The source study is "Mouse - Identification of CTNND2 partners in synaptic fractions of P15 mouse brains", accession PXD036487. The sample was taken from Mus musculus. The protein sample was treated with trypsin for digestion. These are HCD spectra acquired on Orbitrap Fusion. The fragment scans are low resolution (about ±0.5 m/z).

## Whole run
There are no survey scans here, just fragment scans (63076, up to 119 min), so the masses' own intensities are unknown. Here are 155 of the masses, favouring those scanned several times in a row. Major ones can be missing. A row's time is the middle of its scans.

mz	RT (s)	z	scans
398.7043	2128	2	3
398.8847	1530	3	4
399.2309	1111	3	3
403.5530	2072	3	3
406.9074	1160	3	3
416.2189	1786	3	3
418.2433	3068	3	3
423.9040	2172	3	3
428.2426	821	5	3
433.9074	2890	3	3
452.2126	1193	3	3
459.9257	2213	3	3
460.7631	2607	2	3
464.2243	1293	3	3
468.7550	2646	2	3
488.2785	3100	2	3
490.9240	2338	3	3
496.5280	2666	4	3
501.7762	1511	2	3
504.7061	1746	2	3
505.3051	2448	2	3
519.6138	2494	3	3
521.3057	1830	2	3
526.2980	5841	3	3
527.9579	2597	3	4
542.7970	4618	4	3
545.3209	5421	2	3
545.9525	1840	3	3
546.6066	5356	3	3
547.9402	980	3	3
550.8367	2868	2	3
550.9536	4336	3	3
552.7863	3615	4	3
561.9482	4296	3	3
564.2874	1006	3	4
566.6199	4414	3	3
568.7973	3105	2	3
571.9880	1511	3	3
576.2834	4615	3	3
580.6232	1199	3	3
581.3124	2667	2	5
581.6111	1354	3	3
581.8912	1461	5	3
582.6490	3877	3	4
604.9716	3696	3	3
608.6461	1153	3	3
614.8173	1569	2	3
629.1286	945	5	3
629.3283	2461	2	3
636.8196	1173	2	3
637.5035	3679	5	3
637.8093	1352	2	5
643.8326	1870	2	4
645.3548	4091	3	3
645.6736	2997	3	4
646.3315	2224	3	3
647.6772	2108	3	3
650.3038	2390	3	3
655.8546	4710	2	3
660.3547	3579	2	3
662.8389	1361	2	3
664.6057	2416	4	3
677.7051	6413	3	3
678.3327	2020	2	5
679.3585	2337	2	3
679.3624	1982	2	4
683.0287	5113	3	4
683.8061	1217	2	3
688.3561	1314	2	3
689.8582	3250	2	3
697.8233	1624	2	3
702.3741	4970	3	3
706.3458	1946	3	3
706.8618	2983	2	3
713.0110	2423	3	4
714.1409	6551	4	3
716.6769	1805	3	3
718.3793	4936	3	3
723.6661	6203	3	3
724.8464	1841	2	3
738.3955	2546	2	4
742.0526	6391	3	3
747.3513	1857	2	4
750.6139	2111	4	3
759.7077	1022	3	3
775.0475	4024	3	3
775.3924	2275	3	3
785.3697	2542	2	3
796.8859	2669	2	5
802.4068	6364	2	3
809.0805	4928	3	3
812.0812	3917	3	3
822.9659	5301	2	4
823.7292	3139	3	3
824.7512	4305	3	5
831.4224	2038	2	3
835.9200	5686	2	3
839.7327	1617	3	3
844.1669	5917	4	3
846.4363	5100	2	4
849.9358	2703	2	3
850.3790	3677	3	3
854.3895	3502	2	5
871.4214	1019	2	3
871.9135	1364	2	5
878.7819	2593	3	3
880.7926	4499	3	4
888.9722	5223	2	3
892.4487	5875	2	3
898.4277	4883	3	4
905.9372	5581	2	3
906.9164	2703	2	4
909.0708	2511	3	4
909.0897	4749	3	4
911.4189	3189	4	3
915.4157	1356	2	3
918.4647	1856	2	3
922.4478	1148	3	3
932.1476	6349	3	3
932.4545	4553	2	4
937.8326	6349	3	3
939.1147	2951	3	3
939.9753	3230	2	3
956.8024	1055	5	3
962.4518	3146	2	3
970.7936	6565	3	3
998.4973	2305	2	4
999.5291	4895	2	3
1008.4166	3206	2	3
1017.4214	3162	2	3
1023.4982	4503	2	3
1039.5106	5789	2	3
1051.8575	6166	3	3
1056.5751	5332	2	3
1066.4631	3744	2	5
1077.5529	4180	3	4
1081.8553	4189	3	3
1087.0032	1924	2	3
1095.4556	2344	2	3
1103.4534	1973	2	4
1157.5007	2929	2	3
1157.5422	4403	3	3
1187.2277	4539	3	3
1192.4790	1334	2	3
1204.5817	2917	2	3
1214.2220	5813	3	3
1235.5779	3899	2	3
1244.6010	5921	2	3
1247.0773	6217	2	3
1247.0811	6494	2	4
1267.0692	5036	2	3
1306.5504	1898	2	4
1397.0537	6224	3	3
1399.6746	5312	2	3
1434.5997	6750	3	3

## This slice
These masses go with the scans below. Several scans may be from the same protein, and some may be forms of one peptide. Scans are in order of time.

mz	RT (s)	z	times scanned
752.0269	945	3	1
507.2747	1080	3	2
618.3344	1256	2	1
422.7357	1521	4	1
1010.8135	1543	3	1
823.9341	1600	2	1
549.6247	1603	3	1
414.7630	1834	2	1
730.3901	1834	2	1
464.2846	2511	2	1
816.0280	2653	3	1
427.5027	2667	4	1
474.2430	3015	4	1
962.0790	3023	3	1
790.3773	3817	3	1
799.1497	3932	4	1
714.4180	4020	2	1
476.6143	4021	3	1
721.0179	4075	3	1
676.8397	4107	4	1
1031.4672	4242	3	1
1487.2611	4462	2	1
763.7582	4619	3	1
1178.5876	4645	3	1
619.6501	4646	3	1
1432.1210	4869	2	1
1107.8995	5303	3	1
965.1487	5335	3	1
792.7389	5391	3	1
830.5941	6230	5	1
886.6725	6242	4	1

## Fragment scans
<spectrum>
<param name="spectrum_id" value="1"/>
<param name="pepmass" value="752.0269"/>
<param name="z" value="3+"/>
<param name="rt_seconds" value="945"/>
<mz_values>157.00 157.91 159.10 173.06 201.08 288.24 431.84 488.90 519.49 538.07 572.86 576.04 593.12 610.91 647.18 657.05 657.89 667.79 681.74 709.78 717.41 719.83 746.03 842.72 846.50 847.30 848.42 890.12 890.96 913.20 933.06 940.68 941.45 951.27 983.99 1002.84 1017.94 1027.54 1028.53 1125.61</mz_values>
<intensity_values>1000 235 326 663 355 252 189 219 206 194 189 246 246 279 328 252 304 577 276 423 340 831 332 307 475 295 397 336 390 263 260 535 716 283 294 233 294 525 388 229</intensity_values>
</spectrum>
Annotated peaks: 717.41 is y7, 941.45 is y9, 610.91 is y12(2+), 709.78 is y14(2+), 846.50 is y17(2+), 890.12 is y18(2+), 940.68 is y19(2+), 983.99 is y20(2+), 1027.54 is y21(2+), 201.08 is b2, 288.24 is b3, 890.96 is b19(2+), 157.00 is y1-H2O, 173.06 is a2, 746.03 is precursor-H2O(3+)
Assignment: SLSSTSSSVPTHAAHSGDATTPR
Certainty: confident, 99%

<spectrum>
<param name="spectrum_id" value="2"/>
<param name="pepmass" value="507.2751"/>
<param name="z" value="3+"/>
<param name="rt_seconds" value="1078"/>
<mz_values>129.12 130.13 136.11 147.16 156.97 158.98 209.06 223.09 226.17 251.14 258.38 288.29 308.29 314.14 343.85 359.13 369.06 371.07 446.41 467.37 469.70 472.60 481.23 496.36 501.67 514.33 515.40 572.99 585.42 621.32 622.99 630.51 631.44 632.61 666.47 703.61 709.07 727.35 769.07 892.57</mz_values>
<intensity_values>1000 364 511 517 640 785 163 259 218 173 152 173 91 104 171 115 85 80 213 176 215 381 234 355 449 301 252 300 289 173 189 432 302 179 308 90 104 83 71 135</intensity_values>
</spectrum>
Annotated peaks: 147.16 is y1, 359.13 is y3, 446.41 is y7(2+), 703.61 is y11(2+), 371.07 is b3, 129.12 is y1-H2O, 226.17 is b2-NH3, 630.51 is y10-H2O(2+) or b10(2+)
Assignment: NKQEEFQKEVLK
Certainty: confident, 99%

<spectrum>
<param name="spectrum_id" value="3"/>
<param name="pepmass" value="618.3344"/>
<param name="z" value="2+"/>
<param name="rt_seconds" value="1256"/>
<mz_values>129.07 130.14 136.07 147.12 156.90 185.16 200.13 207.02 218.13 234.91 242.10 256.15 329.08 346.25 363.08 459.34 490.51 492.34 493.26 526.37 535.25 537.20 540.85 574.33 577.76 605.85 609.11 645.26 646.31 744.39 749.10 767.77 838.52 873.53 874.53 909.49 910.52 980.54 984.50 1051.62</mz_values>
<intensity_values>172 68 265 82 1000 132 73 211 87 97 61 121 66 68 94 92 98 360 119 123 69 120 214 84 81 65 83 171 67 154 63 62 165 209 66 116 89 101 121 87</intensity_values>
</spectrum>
Annotated peaks: 147.12 is y1, 218.13 is y2, 459.34 is y4, 574.33 is y5, 744.39 is y7, 873.53 is y8, 234.91 is b2, 363.08 is b3, 492.34 is b4, 129.07 is y1-H2O, 200.13 is y2-H2O, 329.08 is y3-NH3, 984.50 is y9-NH3, 207.02 is a2, 645.26 is y6 or b6-NH3, 609.11 is precursor-H2O(2+), 493.26 is b4 isotope, 874.53 is y8 isotope
Assignment: YAQEVADLKAK
Certainty: confident, 99%

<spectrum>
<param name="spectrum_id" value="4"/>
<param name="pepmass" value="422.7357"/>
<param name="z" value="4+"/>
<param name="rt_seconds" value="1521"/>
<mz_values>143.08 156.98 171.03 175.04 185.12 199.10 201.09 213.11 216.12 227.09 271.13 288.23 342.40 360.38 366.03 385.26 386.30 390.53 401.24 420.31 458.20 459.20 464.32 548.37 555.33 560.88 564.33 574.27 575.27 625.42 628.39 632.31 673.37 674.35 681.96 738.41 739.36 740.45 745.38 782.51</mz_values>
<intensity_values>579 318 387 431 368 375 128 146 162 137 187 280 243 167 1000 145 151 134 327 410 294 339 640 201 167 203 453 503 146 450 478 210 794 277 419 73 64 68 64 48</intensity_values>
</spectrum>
Annotated peaks: 175.04 is y1, 401.24 is y3, 201.09 is y3(2+), 458.20 is y4, 555.33 is y5, 390.53 is y7(2+), 560.88 is y10(2+), 625.42 is y11(2+), 681.96 is y12(2+), 738.41 is y13(2+), 213.11 is b2, 185.12 is a2
Assignment: VLLLEANRHSPGPER
Certainty: confident, 98%

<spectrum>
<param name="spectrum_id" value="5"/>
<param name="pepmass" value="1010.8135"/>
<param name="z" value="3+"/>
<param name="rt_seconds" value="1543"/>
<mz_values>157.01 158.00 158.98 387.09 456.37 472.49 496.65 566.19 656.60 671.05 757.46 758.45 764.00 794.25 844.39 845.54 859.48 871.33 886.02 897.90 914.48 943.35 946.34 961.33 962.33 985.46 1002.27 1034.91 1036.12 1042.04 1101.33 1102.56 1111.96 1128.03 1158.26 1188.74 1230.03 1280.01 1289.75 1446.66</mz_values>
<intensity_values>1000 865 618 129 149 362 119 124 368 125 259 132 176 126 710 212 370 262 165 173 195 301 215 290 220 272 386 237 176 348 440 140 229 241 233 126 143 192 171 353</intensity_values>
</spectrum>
Annotated peaks: 656.60 is y6, 757.46 is y7, 844.39 is y8, 943.35 is y9, 1101.33 is y11, 1188.74 is y12, 1289.75 is y13, 961.33 is b9, 871.33 is b17(2+), 1280.01 is b26(2+), 157.01 is y1-H2O, 1128.03 is b23-H2O(2+), 472.49 is y9(2+) or y4, 1034.91 is y21(2+) or b21-H2O(2+), 758.45 is y7 isotope, 845.54 is y8 isotope, 962.33 is b9 isotope
Assignment: RSVSNSTQTSSSSSQSETSSAVSTPSPVTR selected as M+1
Certainty: fairly confident, 85%

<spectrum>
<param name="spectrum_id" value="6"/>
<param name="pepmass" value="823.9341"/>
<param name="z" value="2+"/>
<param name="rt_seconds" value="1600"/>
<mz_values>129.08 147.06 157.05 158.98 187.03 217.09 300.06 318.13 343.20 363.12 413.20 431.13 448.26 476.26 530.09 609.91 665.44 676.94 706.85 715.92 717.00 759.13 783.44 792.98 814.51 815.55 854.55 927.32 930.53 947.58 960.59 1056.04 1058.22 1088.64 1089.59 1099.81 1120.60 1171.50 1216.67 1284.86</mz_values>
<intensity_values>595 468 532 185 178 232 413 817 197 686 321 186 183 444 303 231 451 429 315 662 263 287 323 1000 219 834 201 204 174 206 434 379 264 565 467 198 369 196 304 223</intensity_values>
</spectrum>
Annotated peaks: 147.06 is y1, 363.12 is y3, 476.26 is y4, 960.59 is y8, 1088.64 is y9, 1216.67 is y10, 665.44 is y11(2+), 715.92 is y12(2+), 217.09 is b2, 318.13 is b3, 431.13 is b4, 930.53 is b8, 1171.50 is b10, 1284.86 is b11, 129.08 is y1-H2O, 814.51 is y7-H2O, 300.06 is b3-H2O, 413.20 is b4-H2O, 1089.59 is y9 isotope
Assignment: SETLQQKDQILSEK
Certainty: confident, 99%

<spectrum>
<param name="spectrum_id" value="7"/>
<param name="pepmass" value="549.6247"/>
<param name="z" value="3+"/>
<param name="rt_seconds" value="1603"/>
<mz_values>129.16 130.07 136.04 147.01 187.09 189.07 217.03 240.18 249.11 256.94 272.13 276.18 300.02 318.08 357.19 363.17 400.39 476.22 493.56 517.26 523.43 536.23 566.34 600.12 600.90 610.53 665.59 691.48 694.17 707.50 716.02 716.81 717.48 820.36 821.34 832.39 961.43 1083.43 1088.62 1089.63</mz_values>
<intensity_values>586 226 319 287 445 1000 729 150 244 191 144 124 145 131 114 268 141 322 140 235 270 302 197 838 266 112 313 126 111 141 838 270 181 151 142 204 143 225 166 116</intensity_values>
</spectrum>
The same neutral mass as scan 6, at another charge and at about the same time. Shared peaks include scan 6's b2, b3, y1, y3, y4, y9, y11(2+) and y12(2+).
Annotated peaks: 147.01 is y1, 276.18 is y2, 363.17 is y3, 476.22 is y4, 717.48 is y6, 832.39 is y7, 1088.62 is y9, 665.59 is y11(2+), 716.02 is y12(2+), 217.03 is b2, 318.08 is b3, 300.02 is b3-H2O, 189.07 is a2, 1089.63 is y9 isotope
Assignment: SETLQQKDQILSEK
Certainty: confident, 99%

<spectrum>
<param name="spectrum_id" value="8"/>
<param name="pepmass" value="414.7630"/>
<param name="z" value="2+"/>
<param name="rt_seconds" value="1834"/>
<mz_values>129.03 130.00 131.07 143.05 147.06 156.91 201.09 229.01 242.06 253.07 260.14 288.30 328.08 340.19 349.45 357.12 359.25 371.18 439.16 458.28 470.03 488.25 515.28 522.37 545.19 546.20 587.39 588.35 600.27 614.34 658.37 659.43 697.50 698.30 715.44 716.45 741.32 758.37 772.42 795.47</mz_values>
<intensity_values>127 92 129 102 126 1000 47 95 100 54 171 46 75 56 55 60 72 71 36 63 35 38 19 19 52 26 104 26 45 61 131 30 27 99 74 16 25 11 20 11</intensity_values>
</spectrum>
Annotated peaks: 147.06 is y1, 260.14 is y2, 359.25 is y3, 458.28 is y4, 587.39 is y5, 715.44 is y6, 242.06 is b2, 371.18 is b3, 129.03 is y1-H2O, 697.50 is y6-H2O, 698.30 is y6-NH3, 588.35 is y5 isotope, 716.45 is y6 isotope
Assignment: LQEVVLK
Certainty: confident, 99%

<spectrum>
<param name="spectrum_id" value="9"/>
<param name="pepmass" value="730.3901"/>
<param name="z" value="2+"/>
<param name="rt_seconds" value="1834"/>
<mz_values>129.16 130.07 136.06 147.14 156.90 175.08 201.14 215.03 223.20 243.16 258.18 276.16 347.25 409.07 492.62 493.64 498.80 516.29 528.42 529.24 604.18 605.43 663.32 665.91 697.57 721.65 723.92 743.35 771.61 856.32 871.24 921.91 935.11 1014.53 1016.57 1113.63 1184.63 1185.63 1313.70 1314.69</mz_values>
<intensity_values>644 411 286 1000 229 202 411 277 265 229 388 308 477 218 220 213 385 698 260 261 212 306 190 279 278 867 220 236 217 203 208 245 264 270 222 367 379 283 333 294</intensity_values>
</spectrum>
Annotated peaks: 147.14 is y1, 276.16 is y2, 347.25 is y3, 516.29 is y9(2+), 665.91 is y12(2+), 243.16 is b2, 1014.53 is b9, 1113.63 is b10, 1184.63 is b11, 1313.70 is b12, 129.16 is y1-H2O, 258.18 is y2-H2O, 529.24 is y5-H2O, 743.35 is y7-H2O, 215.03 is a2, 721.65 is precursor-H2O(2+), 1185.63 is b11 isotope, 1314.69 is b12 isotope
Assignment: ELADNRLTTVAEK
Certainty: confident, 99%

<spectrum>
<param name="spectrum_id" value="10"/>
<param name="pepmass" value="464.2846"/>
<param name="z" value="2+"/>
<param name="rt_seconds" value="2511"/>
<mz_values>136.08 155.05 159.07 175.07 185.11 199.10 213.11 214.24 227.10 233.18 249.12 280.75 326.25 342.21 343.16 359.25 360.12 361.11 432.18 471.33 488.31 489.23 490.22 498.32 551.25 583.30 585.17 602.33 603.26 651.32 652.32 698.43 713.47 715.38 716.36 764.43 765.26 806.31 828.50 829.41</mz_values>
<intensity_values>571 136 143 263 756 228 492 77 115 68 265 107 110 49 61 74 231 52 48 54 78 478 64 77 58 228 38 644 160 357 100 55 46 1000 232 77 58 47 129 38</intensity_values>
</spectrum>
Annotated peaks: 175.07 is y1, 360.12 is y3, 489.23 is y4, 602.33 is y5, 715.38 is y6, 828.50 is y7, 213.11 is b2, 326.25 is b3, 342.21 is y3-H2O, 343.16 is y3-NH3, 471.33 is y4-H2O, 698.43 is y6-NH3, 185.11 is a2, 361.11 is y3 isotope, 490.22 is y4 isotope, 603.26 is y5 isotope, 716.36 is y6 isotope, 829.41 is y7 isotope
Assignment: VLLLEANR
Certainty: confident, 99%

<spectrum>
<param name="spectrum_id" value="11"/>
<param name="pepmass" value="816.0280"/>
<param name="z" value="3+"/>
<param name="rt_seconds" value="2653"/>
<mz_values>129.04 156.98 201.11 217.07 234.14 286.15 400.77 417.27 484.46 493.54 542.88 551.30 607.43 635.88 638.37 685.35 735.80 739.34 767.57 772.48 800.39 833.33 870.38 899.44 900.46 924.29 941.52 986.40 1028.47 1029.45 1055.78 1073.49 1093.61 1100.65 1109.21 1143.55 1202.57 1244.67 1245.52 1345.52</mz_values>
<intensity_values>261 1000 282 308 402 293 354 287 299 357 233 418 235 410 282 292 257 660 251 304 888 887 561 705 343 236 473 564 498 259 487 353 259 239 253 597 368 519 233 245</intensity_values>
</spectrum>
Annotated peaks: 234.14 is y2, 551.30 is y5, 638.37 is y6, 739.34 is y7, 870.38 is y8, 941.52 is y9, 1028.47 is y10, 1143.55 is y11, 1244.67 is y12, 685.35 is b7, 800.39 is b8, 400.77 is b8(2+), 899.44 is b9, 986.40 is b10, 1073.49 is b11, 1202.57 is b12, 129.04 is y1-H2O, 900.46 is b9 isotope, 1029.45 is y10 isotope, 1245.52 is y12 isotope
Assignment: TSGRDPADVSSETDSAMTSSMVSK
Certainty: confident, 99%

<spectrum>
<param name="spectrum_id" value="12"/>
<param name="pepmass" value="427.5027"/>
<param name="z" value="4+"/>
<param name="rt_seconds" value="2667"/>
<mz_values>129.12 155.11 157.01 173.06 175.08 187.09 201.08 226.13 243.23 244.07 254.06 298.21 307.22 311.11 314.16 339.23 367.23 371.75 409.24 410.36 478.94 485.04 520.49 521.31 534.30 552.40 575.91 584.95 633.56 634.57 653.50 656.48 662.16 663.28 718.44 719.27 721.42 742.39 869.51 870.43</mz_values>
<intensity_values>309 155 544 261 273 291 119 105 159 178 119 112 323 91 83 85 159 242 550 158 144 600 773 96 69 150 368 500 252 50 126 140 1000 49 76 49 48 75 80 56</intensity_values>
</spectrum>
Annotated peaks: 175.08 is y1, 243.23 is y4(2+), 307.22 is y5(2+), 742.39 is y6, 371.75 is y6(2+), 485.04 is y8(2+), 520.49 is y9(2+), 584.95 is y10(2+), 633.56 is y11(2+), 662.16 is y12(2+), 718.44 is y13(2+), 157.01 is y1-H2O, 314.16 is y2-NH3, 254.06 is b3-H2O, 367.23 is b4-H2O, 721.42 is b8-H2O, 244.07 is a3
Assignment: LGTIGPEALLEKPGRR
Certainty: confident, 99%

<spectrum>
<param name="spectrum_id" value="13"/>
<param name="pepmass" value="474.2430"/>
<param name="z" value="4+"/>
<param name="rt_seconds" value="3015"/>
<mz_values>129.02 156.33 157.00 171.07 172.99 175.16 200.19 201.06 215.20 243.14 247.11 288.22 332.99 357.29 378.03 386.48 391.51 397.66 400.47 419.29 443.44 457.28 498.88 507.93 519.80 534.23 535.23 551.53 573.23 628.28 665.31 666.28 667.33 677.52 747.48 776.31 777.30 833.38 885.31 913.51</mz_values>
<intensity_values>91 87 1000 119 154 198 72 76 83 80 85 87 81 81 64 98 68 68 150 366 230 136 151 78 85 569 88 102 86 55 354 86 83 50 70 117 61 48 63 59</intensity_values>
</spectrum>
Annotated peaks: 175.16 is y1, 288.22 is y2, 419.29 is y3, 534.23 is y4, 665.31 is y5, 628.28 is b5, 913.51 is b8, 457.28 is b8(2+), 507.93 is b9(2+), 551.53 is b10(2+), 157.00 is y1-H2O, 776.31 is y6-NH3, 498.88 is b9-H2O(2+), 535.23 is y4 isotope, 666.28 is y5 isotope, 777.30 is y6-NH3 isotope
Assignment: RDKEVTALTSQMDMLR
Certainty: confident, 99%

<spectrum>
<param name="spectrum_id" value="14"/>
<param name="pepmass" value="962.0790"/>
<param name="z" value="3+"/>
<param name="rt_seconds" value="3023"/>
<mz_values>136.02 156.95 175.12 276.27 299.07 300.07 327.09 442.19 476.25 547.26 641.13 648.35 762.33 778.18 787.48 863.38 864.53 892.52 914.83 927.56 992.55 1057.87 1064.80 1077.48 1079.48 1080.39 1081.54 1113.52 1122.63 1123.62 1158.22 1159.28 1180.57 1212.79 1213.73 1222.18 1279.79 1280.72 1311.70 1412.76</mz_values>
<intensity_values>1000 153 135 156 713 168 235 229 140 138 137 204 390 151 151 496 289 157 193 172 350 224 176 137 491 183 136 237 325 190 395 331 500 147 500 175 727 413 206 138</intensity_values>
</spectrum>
Annotated peaks: 175.12 is y1, 276.27 is y2, 476.25 is y4, 547.26 is y5, 648.35 is y6, 762.33 is y7, 863.38 is y8, 992.55 is y9, 1079.48 is y10, 1180.57 is y11, 1311.70 is y12, 1412.76 is y13, 892.52 is y16(2+), 1057.87 is y19(2+), 1122.63 is y20(2+), 1158.22 is y21(2+), 1222.18 is y22(2+), 1279.79 is y23(2+), 327.09 is b2, 442.19 is b3, 641.13 is b5, 787.48 is b13(2+), 1113.52 is y20-H2O(2+), 299.07 is a2, 136.02 is immonium Y, 864.53 is y8 isotope, 1080.39 is y10 isotope
Assignment: YYDQAEDESHSFTMTSETNTATVTR
Certainty: confident, 99%

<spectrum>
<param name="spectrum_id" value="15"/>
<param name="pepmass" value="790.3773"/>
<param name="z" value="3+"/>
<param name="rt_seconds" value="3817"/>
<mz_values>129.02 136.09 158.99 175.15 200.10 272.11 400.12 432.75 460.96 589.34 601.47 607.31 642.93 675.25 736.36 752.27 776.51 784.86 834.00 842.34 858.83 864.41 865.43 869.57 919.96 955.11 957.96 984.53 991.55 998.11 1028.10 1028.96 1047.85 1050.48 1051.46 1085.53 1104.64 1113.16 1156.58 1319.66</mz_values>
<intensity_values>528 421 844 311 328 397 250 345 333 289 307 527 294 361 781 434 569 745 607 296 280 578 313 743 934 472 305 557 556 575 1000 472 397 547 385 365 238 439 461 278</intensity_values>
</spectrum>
Annotated peaks: 175.15 is y1, 607.31 is y5, 736.36 is y6, 864.41 is y7, 432.75 is y7(2+), 1050.48 is y8, 642.93 is y10(2+), 752.27 is y18(3+), 272.11 is b2, 842.34 is b7, 1085.53 is b9, 1156.58 is b10, 1319.66 is b11, 589.34 is y5-H2O, 136.09 is immonium Y, 158.99 is immonium W, 865.43 is y7 isotope, 1051.46 is y8 isotope
Assignment: DRDITLQQDAYWKELSCER
Certainty: confident, 99%

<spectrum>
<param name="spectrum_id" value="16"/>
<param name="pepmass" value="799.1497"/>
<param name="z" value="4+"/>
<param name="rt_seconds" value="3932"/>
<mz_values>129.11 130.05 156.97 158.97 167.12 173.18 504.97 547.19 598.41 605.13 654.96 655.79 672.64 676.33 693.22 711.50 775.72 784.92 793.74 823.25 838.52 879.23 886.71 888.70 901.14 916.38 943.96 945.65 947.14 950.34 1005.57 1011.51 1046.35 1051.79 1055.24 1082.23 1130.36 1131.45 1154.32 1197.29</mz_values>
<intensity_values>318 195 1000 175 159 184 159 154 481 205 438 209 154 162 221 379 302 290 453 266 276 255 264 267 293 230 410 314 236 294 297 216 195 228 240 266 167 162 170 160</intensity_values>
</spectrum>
Annotated peaks: 823.25 is y16(2+), 943.96 is y18(2+), 1051.79 is y20(2+), 547.19 is b9(2+), 598.41 is b10(2+), 654.96 is b11(2+), 711.50 is b12(2+), 775.72 is b13(2+), 156.97 is y1-H2O, 1005.57 is y9-H2O, 838.52 is b15-H2O(2+), 129.11 is a1
Assignment: RGEIEELQHCLLQSGPPPADHPEAAETLR
Certainty: fairly confident, 85%

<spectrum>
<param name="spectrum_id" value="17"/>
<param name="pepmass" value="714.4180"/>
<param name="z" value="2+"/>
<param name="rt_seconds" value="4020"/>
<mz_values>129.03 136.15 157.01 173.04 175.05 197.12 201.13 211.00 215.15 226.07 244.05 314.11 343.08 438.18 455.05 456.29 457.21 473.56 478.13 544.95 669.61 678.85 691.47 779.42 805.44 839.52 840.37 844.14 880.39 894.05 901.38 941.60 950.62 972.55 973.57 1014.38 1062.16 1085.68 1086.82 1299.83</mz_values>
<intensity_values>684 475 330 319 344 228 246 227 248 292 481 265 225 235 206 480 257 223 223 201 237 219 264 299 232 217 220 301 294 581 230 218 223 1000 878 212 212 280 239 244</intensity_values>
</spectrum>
Annotated peaks: 972.55 is y9, 1085.68 is y10, 1299.83 is y12, 244.05 is b2, 343.08 is b3, 456.29 is b4, 129.03 is y1-H2O, 201.13 is y2-NH3, 226.07 is b2-H2O, 438.18 is y8(2+) or b4-H2O, 1086.82 is y10 isotope
Assignment: KDVLPQVLSVMAK
Certainty: fairly confident, 90%

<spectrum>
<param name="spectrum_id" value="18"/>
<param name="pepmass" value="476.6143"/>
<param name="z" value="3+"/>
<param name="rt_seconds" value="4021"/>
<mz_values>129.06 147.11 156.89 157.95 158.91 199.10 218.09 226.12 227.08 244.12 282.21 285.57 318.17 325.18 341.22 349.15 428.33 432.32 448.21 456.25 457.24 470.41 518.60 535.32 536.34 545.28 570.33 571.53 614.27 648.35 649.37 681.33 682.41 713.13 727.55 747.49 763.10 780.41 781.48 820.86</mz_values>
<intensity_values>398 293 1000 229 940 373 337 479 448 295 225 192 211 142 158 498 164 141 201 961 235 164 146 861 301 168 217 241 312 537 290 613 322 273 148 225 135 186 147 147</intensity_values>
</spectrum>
Annotated peaks: 147.11 is y1, 218.09 is y2, 349.15 is y3, 448.21 is y4, 535.32 is y5, 648.35 is y6, 747.49 is y7, 244.12 is b2, 456.25 is b4, 681.33 is b6, 341.22 is b6(2+), 780.41 is b7, 129.06 is y1-H2O, 226.12 is b2-H2O, 325.18 is b3-H2O or y6(2+), 457.24 is b4 isotope, 536.34 is y5 isotope, 649.37 is y6 isotope, 682.41 is b6 isotope
Assignment: KDVLPQVLSVMAK
Certainty: confident, 99%

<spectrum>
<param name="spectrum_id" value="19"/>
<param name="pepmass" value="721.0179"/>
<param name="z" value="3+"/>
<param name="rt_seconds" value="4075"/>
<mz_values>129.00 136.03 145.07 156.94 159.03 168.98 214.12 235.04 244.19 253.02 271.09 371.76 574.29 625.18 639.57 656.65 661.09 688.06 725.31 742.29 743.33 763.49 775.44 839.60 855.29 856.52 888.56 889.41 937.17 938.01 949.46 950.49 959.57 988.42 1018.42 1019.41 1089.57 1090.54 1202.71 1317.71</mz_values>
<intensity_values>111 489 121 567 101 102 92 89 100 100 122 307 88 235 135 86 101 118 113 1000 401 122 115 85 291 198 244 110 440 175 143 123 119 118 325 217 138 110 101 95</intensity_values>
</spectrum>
Annotated peaks: 742.29 is y7, 371.76 is y7(2+), 855.29 is y8, 1018.42 is y9, 1089.57 is y10, 1202.71 is y11, 1317.71 is y12, 888.56 is y16(2+), 937.17 is y17(2+), 625.18 is y17(3+), 145.07 is b2, 959.57 is b10, 129.00 is y1-H2O, 725.31 is y7-NH3, 214.12 is b3-H2O, 271.09 is b4-H2O, 136.03 is immonium Y, 743.33 is y7 isotope, 1019.41 is y9 isotope, 1090.54 is y10 isotope
Assignment: GSSGPPVYVDLAYIPNHCSGK
Certainty: confident, 99%

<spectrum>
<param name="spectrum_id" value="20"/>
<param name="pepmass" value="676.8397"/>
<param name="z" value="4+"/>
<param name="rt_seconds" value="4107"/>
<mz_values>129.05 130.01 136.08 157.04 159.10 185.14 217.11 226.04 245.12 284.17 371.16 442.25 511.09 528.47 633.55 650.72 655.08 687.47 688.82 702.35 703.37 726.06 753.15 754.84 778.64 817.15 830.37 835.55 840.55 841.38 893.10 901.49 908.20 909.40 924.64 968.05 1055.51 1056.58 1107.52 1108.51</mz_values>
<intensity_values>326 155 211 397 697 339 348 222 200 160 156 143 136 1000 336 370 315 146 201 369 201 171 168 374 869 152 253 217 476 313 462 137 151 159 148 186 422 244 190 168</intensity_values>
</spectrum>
Annotated peaks: 702.35 is y6, 830.37 is y7, 1055.51 is y9, 528.47 is y9(2+), 633.55 is y11(2+), 835.55 is y14(2+), 893.10 is y15(2+), 726.06 is y18(3+), 754.84 is y19(3+), 778.64 is y20(3+), 840.55 is y21(3+), 185.14 is b2, 371.16 is b3, 442.25 is b4, 655.08 is b11(2+), 688.82 is y12-H2O(2+), 511.09 is b5-H2O, 901.49 is b8-H2O, 157.04 is a2 or y1-H2O, 159.10 is immonium W, 703.37 is y6 isotope, 1056.58 is y9 isotope
Assignment: SPWASDFKDFQEPLPQKGLEVER selected as M+1
Certainty: fairly confident, 90%

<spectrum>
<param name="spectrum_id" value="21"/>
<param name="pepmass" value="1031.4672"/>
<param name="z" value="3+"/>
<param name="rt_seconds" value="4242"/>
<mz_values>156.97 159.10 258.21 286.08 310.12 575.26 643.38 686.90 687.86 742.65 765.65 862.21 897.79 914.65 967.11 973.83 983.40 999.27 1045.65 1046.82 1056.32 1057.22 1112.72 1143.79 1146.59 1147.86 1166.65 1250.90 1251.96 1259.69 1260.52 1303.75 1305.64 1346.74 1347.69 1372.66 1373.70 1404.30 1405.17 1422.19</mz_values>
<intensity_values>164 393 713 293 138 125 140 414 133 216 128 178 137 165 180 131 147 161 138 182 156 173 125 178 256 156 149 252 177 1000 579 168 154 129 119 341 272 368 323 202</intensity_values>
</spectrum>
Annotated peaks: 643.38 is y6, 742.65 is y7, 914.65 is y9, 1045.65 is y10, 1372.66 is y13, 686.90 is y13(2+), 1259.69 is y24(2+), 1346.74 is y26(2+), 1404.30 is y27(2+), 286.08 is b2, 575.26 is b5, 258.21 is a2, 973.83 is b18(2+) or y18(2+), 159.10 is immonium W, 1373.70 is y13 isotope
Assignment: WVDSSPENSGSDWDSAPETMGDVGPLKTK
Certainty: fairly confident, 90%

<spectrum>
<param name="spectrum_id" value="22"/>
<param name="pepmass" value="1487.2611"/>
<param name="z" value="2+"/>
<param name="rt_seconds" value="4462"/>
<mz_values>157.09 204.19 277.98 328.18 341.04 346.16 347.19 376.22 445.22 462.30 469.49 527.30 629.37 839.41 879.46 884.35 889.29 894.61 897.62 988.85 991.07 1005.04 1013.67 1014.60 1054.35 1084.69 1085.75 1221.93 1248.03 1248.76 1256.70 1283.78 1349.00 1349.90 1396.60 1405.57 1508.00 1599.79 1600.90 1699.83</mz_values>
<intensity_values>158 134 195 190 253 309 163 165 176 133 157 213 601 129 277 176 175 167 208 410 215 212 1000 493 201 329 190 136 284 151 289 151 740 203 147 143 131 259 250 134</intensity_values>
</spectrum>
Annotated peaks: 346.16 is y3, 445.22 is y4, 629.37 is y6, 1013.67 is y10, 1084.69 is y11, 1283.78 is y13, 1599.79 is y16, 1256.70 is y25(2+), 1349.00 is y27(2+), 1405.57 is y28(2+), 277.98 is b2, 462.30 is b4, 889.29 is b8, 328.18 is y3-H2O, 1014.60 is y10 isotope, 1085.75 is y11 isotope, 1600.90 is y16 isotope
Assignment: YNPSPDQSVSVTVTTNQAAPSSIALVQAK
Certainty: fairly confident, 90%

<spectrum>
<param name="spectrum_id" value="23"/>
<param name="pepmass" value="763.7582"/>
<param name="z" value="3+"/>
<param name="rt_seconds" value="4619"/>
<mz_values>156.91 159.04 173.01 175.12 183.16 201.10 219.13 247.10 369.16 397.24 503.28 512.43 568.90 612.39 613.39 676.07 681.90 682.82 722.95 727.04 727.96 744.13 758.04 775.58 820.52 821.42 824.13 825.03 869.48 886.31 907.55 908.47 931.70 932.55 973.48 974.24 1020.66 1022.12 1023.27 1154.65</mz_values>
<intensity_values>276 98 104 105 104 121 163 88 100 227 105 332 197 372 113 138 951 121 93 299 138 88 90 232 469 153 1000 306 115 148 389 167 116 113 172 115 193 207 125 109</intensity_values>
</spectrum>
Annotated peaks: 175.12 is y1, 820.52 is y8, 907.55 is y9, 1020.66 is y10, 727.04 is y14(2+), 775.58 is y15(2+), 824.13 is y16(2+), 973.48 is y19(2+), 1022.12 is y20(2+), 681.90 is y20(3+), 247.10 is b2, 512.43 is b5, 219.13 is a2, 758.04 is precursor-H2O(3+), 821.42 is y8 isotope, 908.47 is y9 isotope
Assignment: VFPPAMPPPPTHLSPALAPVPR
Certainty: fairly confident, 90%

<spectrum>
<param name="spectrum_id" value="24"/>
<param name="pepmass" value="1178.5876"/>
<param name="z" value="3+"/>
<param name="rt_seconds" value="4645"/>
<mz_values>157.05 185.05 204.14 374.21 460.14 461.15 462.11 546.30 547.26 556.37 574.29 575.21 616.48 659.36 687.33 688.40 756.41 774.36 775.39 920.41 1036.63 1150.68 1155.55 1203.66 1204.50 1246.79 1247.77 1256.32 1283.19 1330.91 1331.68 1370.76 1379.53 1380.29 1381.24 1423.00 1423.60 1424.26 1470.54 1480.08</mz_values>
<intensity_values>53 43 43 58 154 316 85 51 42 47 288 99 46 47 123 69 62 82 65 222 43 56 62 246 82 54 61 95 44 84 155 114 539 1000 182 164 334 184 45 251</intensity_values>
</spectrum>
Annotated peaks: 460.14 is y4, 1155.55 is y11, 1203.66 is y23(2+), 1379.53 is y27(2+), 920.41 is y27(3+), 1423.60 is y28(2+), 1480.08 is y29(2+), 185.05 is b2, 461.15 is b4, 574.29 is b5, 687.33 is b6, 774.36 is b7, 1370.76 is y27-H2O(2+), 556.37 is b5-H2O, 756.41 is b7-H2O, 157.05 is a2, 546.30 is a5, 659.36 is a6, 1330.91 is b26(2+) or y26(2+), 462.11 is b4 isotope, 575.21 is b5 isotope, 688.40 is b6 isotope
Assignment: SPFEIISPPASPPEMTGQRVPSAPGQ[Deamidated]ESPVPDTK selected as M+2
Certainty: leaning, 70%
Alternatives: SPFEIISPPASPPEMTGQ[Deamidated]RVPSAPGQESPVPDTK selected as M+2, doubtful, 10%; SPFEIISPPASPPEMTGQRVPSAPGQESPVPDTK selected as M+3, doubtful, 5%

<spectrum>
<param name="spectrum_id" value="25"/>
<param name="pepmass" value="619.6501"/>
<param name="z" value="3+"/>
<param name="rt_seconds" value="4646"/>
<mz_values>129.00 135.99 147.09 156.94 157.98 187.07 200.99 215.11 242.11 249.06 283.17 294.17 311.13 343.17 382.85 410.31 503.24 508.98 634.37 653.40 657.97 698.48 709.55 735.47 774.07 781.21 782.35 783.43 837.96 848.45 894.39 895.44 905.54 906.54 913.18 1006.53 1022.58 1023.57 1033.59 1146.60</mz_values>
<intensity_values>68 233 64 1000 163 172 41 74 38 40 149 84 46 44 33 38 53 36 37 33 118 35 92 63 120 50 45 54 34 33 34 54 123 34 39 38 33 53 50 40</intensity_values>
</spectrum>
Annotated peaks: 147.09 is y1, 735.47 is y6, 848.45 is y7, 905.54 is y8, 1033.59 is y9, 1146.60 is y10, 657.97 is y12(2+), 709.55 is y13(2+), 774.07 is y14(2+), 311.13 is b2, 283.17 is a2, 135.99 is immonium Y, 906.54 is y8 isotope
Assignment: YFECPALQGIFTRPSK
Certainty: confident, 99%

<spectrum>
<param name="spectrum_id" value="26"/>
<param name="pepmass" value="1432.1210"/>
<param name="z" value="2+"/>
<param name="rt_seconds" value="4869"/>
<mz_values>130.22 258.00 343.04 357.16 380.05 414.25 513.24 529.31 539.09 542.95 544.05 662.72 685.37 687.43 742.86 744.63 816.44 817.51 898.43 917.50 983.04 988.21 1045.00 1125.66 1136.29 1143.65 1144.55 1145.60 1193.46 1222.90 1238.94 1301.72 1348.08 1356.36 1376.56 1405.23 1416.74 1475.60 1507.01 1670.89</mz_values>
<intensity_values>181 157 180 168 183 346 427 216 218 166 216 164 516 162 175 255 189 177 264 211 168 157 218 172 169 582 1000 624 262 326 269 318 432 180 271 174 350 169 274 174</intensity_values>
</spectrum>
Relative to scan 21, the neutral mass is about 229.15 Da lighter. Moved by the same mass: scan 21's y6 to 414.25 (y4 here), y7 to 513.24 (y5 here), y9 to 685.37 (y7 here), y10 to 816.44 (y8 here), y13 to 1143.65 (y11 here).
Annotated peaks: 357.16 is y3, 414.25 is y4, 513.24 is y5, 685.37 is y7, 816.44 is y8, 917.50 is y9, 1143.65 is y11, 1301.72 is y13, 1416.74 is y14, 1125.66 is y11-H2O, 898.43 is b8-NH3
Assignment: WVDSSPENSGSDWDSAPETMGDVGPLK
Certainty: fairly confident, 90%

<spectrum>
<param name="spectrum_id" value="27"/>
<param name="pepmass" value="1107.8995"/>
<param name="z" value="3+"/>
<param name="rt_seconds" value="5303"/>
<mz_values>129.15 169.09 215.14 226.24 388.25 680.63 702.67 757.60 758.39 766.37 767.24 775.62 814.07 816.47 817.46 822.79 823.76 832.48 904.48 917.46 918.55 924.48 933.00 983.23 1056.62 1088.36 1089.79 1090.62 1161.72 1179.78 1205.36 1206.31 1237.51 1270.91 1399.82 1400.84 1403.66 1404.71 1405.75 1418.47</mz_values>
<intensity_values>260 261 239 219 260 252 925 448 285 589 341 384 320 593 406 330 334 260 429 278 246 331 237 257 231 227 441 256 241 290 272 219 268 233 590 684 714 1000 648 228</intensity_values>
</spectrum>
Annotated peaks: 388.25 is y3, 816.47 is y7, 917.46 is y8, 1403.66 is y12, 702.67 is y12(2+), 775.62 is b15(2+), 766.37 is b15-H2O(2+), 1161.72 is y10-NH3 or a11
Assignment: KEQGTLTGMNETSATLIAAPQNFTPSMILQK selected as M+1
Certainty: tentative, 45%
Alternatives: KEQGTLTGMN[Deamidated]ETSATLIAAPQNFTPSMILQK, doubtful, 10%

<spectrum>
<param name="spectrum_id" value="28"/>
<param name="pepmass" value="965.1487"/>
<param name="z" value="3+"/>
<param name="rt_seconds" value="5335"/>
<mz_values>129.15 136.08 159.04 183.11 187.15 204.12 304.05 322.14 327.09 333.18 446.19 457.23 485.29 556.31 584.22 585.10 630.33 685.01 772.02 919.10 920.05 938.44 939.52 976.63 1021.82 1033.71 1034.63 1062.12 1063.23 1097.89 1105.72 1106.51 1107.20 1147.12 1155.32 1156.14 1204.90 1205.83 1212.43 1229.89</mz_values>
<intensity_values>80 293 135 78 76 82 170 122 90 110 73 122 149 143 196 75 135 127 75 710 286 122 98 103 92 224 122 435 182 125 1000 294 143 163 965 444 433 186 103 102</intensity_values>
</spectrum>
Annotated peaks: 204.12 is y2, 333.18 is y3, 446.19 is y4, 630.33 is y6, 685.01 is y13(2+), 919.10 is y18(2+), 976.63 is y19(2+), 1033.71 is y20(2+), 1062.12 is y21(2+), 1105.72 is y22(2+), 1155.32 is y23(2+), 1204.90 is y24(2+), 159.04 is b2, 322.14 is b3, 485.29 is b4, 584.22 is b5, 129.15 is y1-H2O, 187.15 is y2-NH3, 304.05 is b3-H2O, 136.08 is immonium Y, 585.10 is b5 isotope
Assignment: ASYYVVSGNDPANGEPSRAVLDALLEGK selected as M+1
Certainty: fairly confident, 85%

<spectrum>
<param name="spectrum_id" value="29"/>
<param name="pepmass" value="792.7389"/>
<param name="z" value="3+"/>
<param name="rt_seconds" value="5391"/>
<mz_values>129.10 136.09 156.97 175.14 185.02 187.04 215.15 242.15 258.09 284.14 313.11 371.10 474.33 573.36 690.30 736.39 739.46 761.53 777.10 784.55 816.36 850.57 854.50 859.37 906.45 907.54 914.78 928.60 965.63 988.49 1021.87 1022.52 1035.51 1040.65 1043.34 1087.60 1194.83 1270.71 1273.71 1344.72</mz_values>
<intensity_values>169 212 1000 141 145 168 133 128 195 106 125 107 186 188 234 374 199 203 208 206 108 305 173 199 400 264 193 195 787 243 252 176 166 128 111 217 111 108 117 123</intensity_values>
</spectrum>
Annotated peaks: 175.14 is y1, 474.33 is y4, 573.36 is y5, 736.39 is y6, 906.45 is y8, 1035.51 is y9, 185.02 is b2, 739.46 is b7, 854.50 is b8, 1040.65 is b10, 1270.71 is b12, 1087.60 is y20-H2O(2+), 1022.52 is b10-H2O, 156.97 is a2 or y1-H2O, 136.09 is immonium Y, 907.54 is y8 isotope
Assignment: ALARDLVDSVDDAEGLYVAVER
Certainty: confident, 99%

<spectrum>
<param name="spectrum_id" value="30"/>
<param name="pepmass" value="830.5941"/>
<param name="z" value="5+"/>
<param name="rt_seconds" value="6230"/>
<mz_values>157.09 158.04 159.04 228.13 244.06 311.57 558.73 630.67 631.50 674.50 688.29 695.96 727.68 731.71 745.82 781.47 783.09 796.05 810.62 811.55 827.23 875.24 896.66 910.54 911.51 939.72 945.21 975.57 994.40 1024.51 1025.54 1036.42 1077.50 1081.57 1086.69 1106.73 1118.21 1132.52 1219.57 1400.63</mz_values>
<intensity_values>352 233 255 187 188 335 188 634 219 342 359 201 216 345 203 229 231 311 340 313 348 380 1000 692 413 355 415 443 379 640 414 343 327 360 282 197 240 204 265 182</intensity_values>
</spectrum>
Annotated peaks: 688.29 is y10(2+), 745.82 is y11(2+), 810.62 is y12(2+), 1024.51 is y16(2+), 674.50 is b11(2+), 781.47 is b13(2+), 896.66 is b15(2+), 945.21 is b16(2+), 994.40 is b17(2+), 157.09 is y1-H2O, 159.04 is immonium W
Assignment: FIPRHPDELELDVDDPVLVEAEEDDFWFRGFNMR selected as M+1
Certainty: doubtful, 35%

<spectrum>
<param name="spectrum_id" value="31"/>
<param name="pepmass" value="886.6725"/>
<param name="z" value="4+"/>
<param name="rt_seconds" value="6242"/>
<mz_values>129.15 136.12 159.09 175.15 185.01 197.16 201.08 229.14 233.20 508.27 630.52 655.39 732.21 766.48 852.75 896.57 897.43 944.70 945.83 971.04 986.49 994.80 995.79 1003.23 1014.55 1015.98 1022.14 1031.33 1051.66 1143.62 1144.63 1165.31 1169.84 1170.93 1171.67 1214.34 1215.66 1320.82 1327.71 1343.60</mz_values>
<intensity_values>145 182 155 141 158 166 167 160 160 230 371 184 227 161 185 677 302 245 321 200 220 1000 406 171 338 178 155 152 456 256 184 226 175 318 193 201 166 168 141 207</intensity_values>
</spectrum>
Annotated peaks: 175.15 is y1, 508.27 is y3, 655.39 is y4, 1014.55 is y7, 1143.62 is y8, 1214.34 is y9, 1343.60 is y10, 732.21 is b12(2+), 896.57 is b15(2+), 630.52 is b16(3+), 994.80 is b17(2+), 1165.31 is b20(2+), 1320.82 is b23-H2O(2+), 233.20 is a2, 159.09 is immonium W, 1144.63 is y8 isotope
Assignment: FIPRHPDELELDVDDPVLVEAEEDDFWFR selected as M+1
Certainty: fairly confident, 90%

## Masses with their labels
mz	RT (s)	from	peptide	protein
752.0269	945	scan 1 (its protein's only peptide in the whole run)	SLSSTSSSVPTHAAHSGDATTPR	Dlc1 (rests on one peptide)
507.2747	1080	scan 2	NKQEEFQKEVLK	Atg14
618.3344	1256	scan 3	YAQEVADLKAK	Clip2
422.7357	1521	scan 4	VLLLEANRHSPGPER	Clip2
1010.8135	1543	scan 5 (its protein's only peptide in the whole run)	RSVSNSTQTSSSSSQSETSSAVSTPSPVTR selected as M+1	Dlc1 (rests on one peptide)
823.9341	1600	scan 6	SETLQQKDQILSEK	Map1a
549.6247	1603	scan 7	SETLQQKDQILSEK	Map1a
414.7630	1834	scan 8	LQEVVLK	Aifm3
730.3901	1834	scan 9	ELADNRLTTVAEK	Clip2
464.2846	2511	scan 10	VLLLEANR	Clip2
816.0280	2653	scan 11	TSGRDPADVSSETDSAMTSSMVSK	Atg14
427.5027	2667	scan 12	LGTIGPEALLEKPGRR	D17h6s53e
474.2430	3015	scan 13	RDKEVTALTSQMDMLR	Clip2
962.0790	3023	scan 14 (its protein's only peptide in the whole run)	YYDQAEDESHSFTMTSETNTATVTR	Ephb6 (rests on one peptide)
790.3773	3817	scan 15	DRDITLQQDAYWKELSCER	Map1a
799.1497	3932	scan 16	RGEIEELQHCLLQSGPPPADHPEAAETLR	Clip2
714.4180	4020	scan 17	KDVLPQVLSVMAK	Pnma8b
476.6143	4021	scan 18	KDVLPQVLSVMAK	Pnma8b
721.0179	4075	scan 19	GSSGPPVYVDLAYIPNHCSGK	Map1a
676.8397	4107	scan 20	SPWASDFKDFQEPLPQKGLEVER selected as M+1	Map1a
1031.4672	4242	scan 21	WVDSSPENSGSDWDSAPETMGDVGPLKTK	D17h6s53e
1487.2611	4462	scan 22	YNPSPDQSVSVTVTTNQAAPSSIALVQAK	Epha4
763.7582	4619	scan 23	VFPPAMPPPPTHLSPALAPVPR	Trim9
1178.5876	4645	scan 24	SPFEIISPPASPPEMTGQRVPSAPGQ[Deamidated]ESPVPDTK selected as M+2 (uncertain)	Map1a
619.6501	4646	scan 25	YFECPALQGIFTRPSK	Clip2
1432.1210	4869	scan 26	WVDSSPENSGSDWDSAPETMGDVGPLK	D17h6s53e
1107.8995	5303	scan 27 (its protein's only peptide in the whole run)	KEQGTLTGMNETSATLIAAPQNFTPSMILQK selected as M+1 (only a guess)	Ap3b1, if the peptide is right (rests on one peptide)
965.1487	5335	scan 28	ASYYVVSGNDPANGEPSRAVLDALLEGK selected as M+1	Map1a
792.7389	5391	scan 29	ALARDLVDSVDDAEGLYVAVER	Atg14
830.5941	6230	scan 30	FIPRHPDELELDVDDPVLVEAEEDDFWFRGFNMR selected as M+1 (only a guess)	Mapk8ip2, if the peptide is right
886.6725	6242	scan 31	FIPRHPDELELDVDDPVLVEAEEDDFWFR selected as M+1	Mapk8ip2

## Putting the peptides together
- Scans 1 and 5: 2 peptides of Rho GTPase-activating protein 7 (Dlc1, Q9R0Z9). These scans cover residues 159-181 and 297-326 of its 1092 residues.
- Scans 2, 11 and 29: 3 peptides of Beclin 1-associated autophagy-related key regulator (Atg14, Q8CDJ3). These scans cover residues 21-42, 87-98 and 213-236 of its 492 residues.
- Scans 3, 4, 9, 10, 13, 16 and 25: 7 peptides of CAP-Gly domain-containing linker protein 2 (Clip2, Q9Z0H8). These scans cover residues 130-145, 491-503, 517-545, 589-599, 836-851 and 915-929 of its 1047 residues.
- Scans 6, 7, 15, 19, 20, 24 and 28: 6 peptides of Microtubule-associated protein 1A (Map1a, Q9QYR6). These scans cover residues 1349-1362, 1658-1676, 1720-1742, 1762-1795, 2658-2678 and 2690-2717 of its 2776 residues.
- Scans 12, 21 and 26: 3 peptides of Uncharacterized protein C6orf47 homolog (D17h6s53e, Q9Z1R4). These scans cover residues 31-59 and 135-150 of its 293 residues.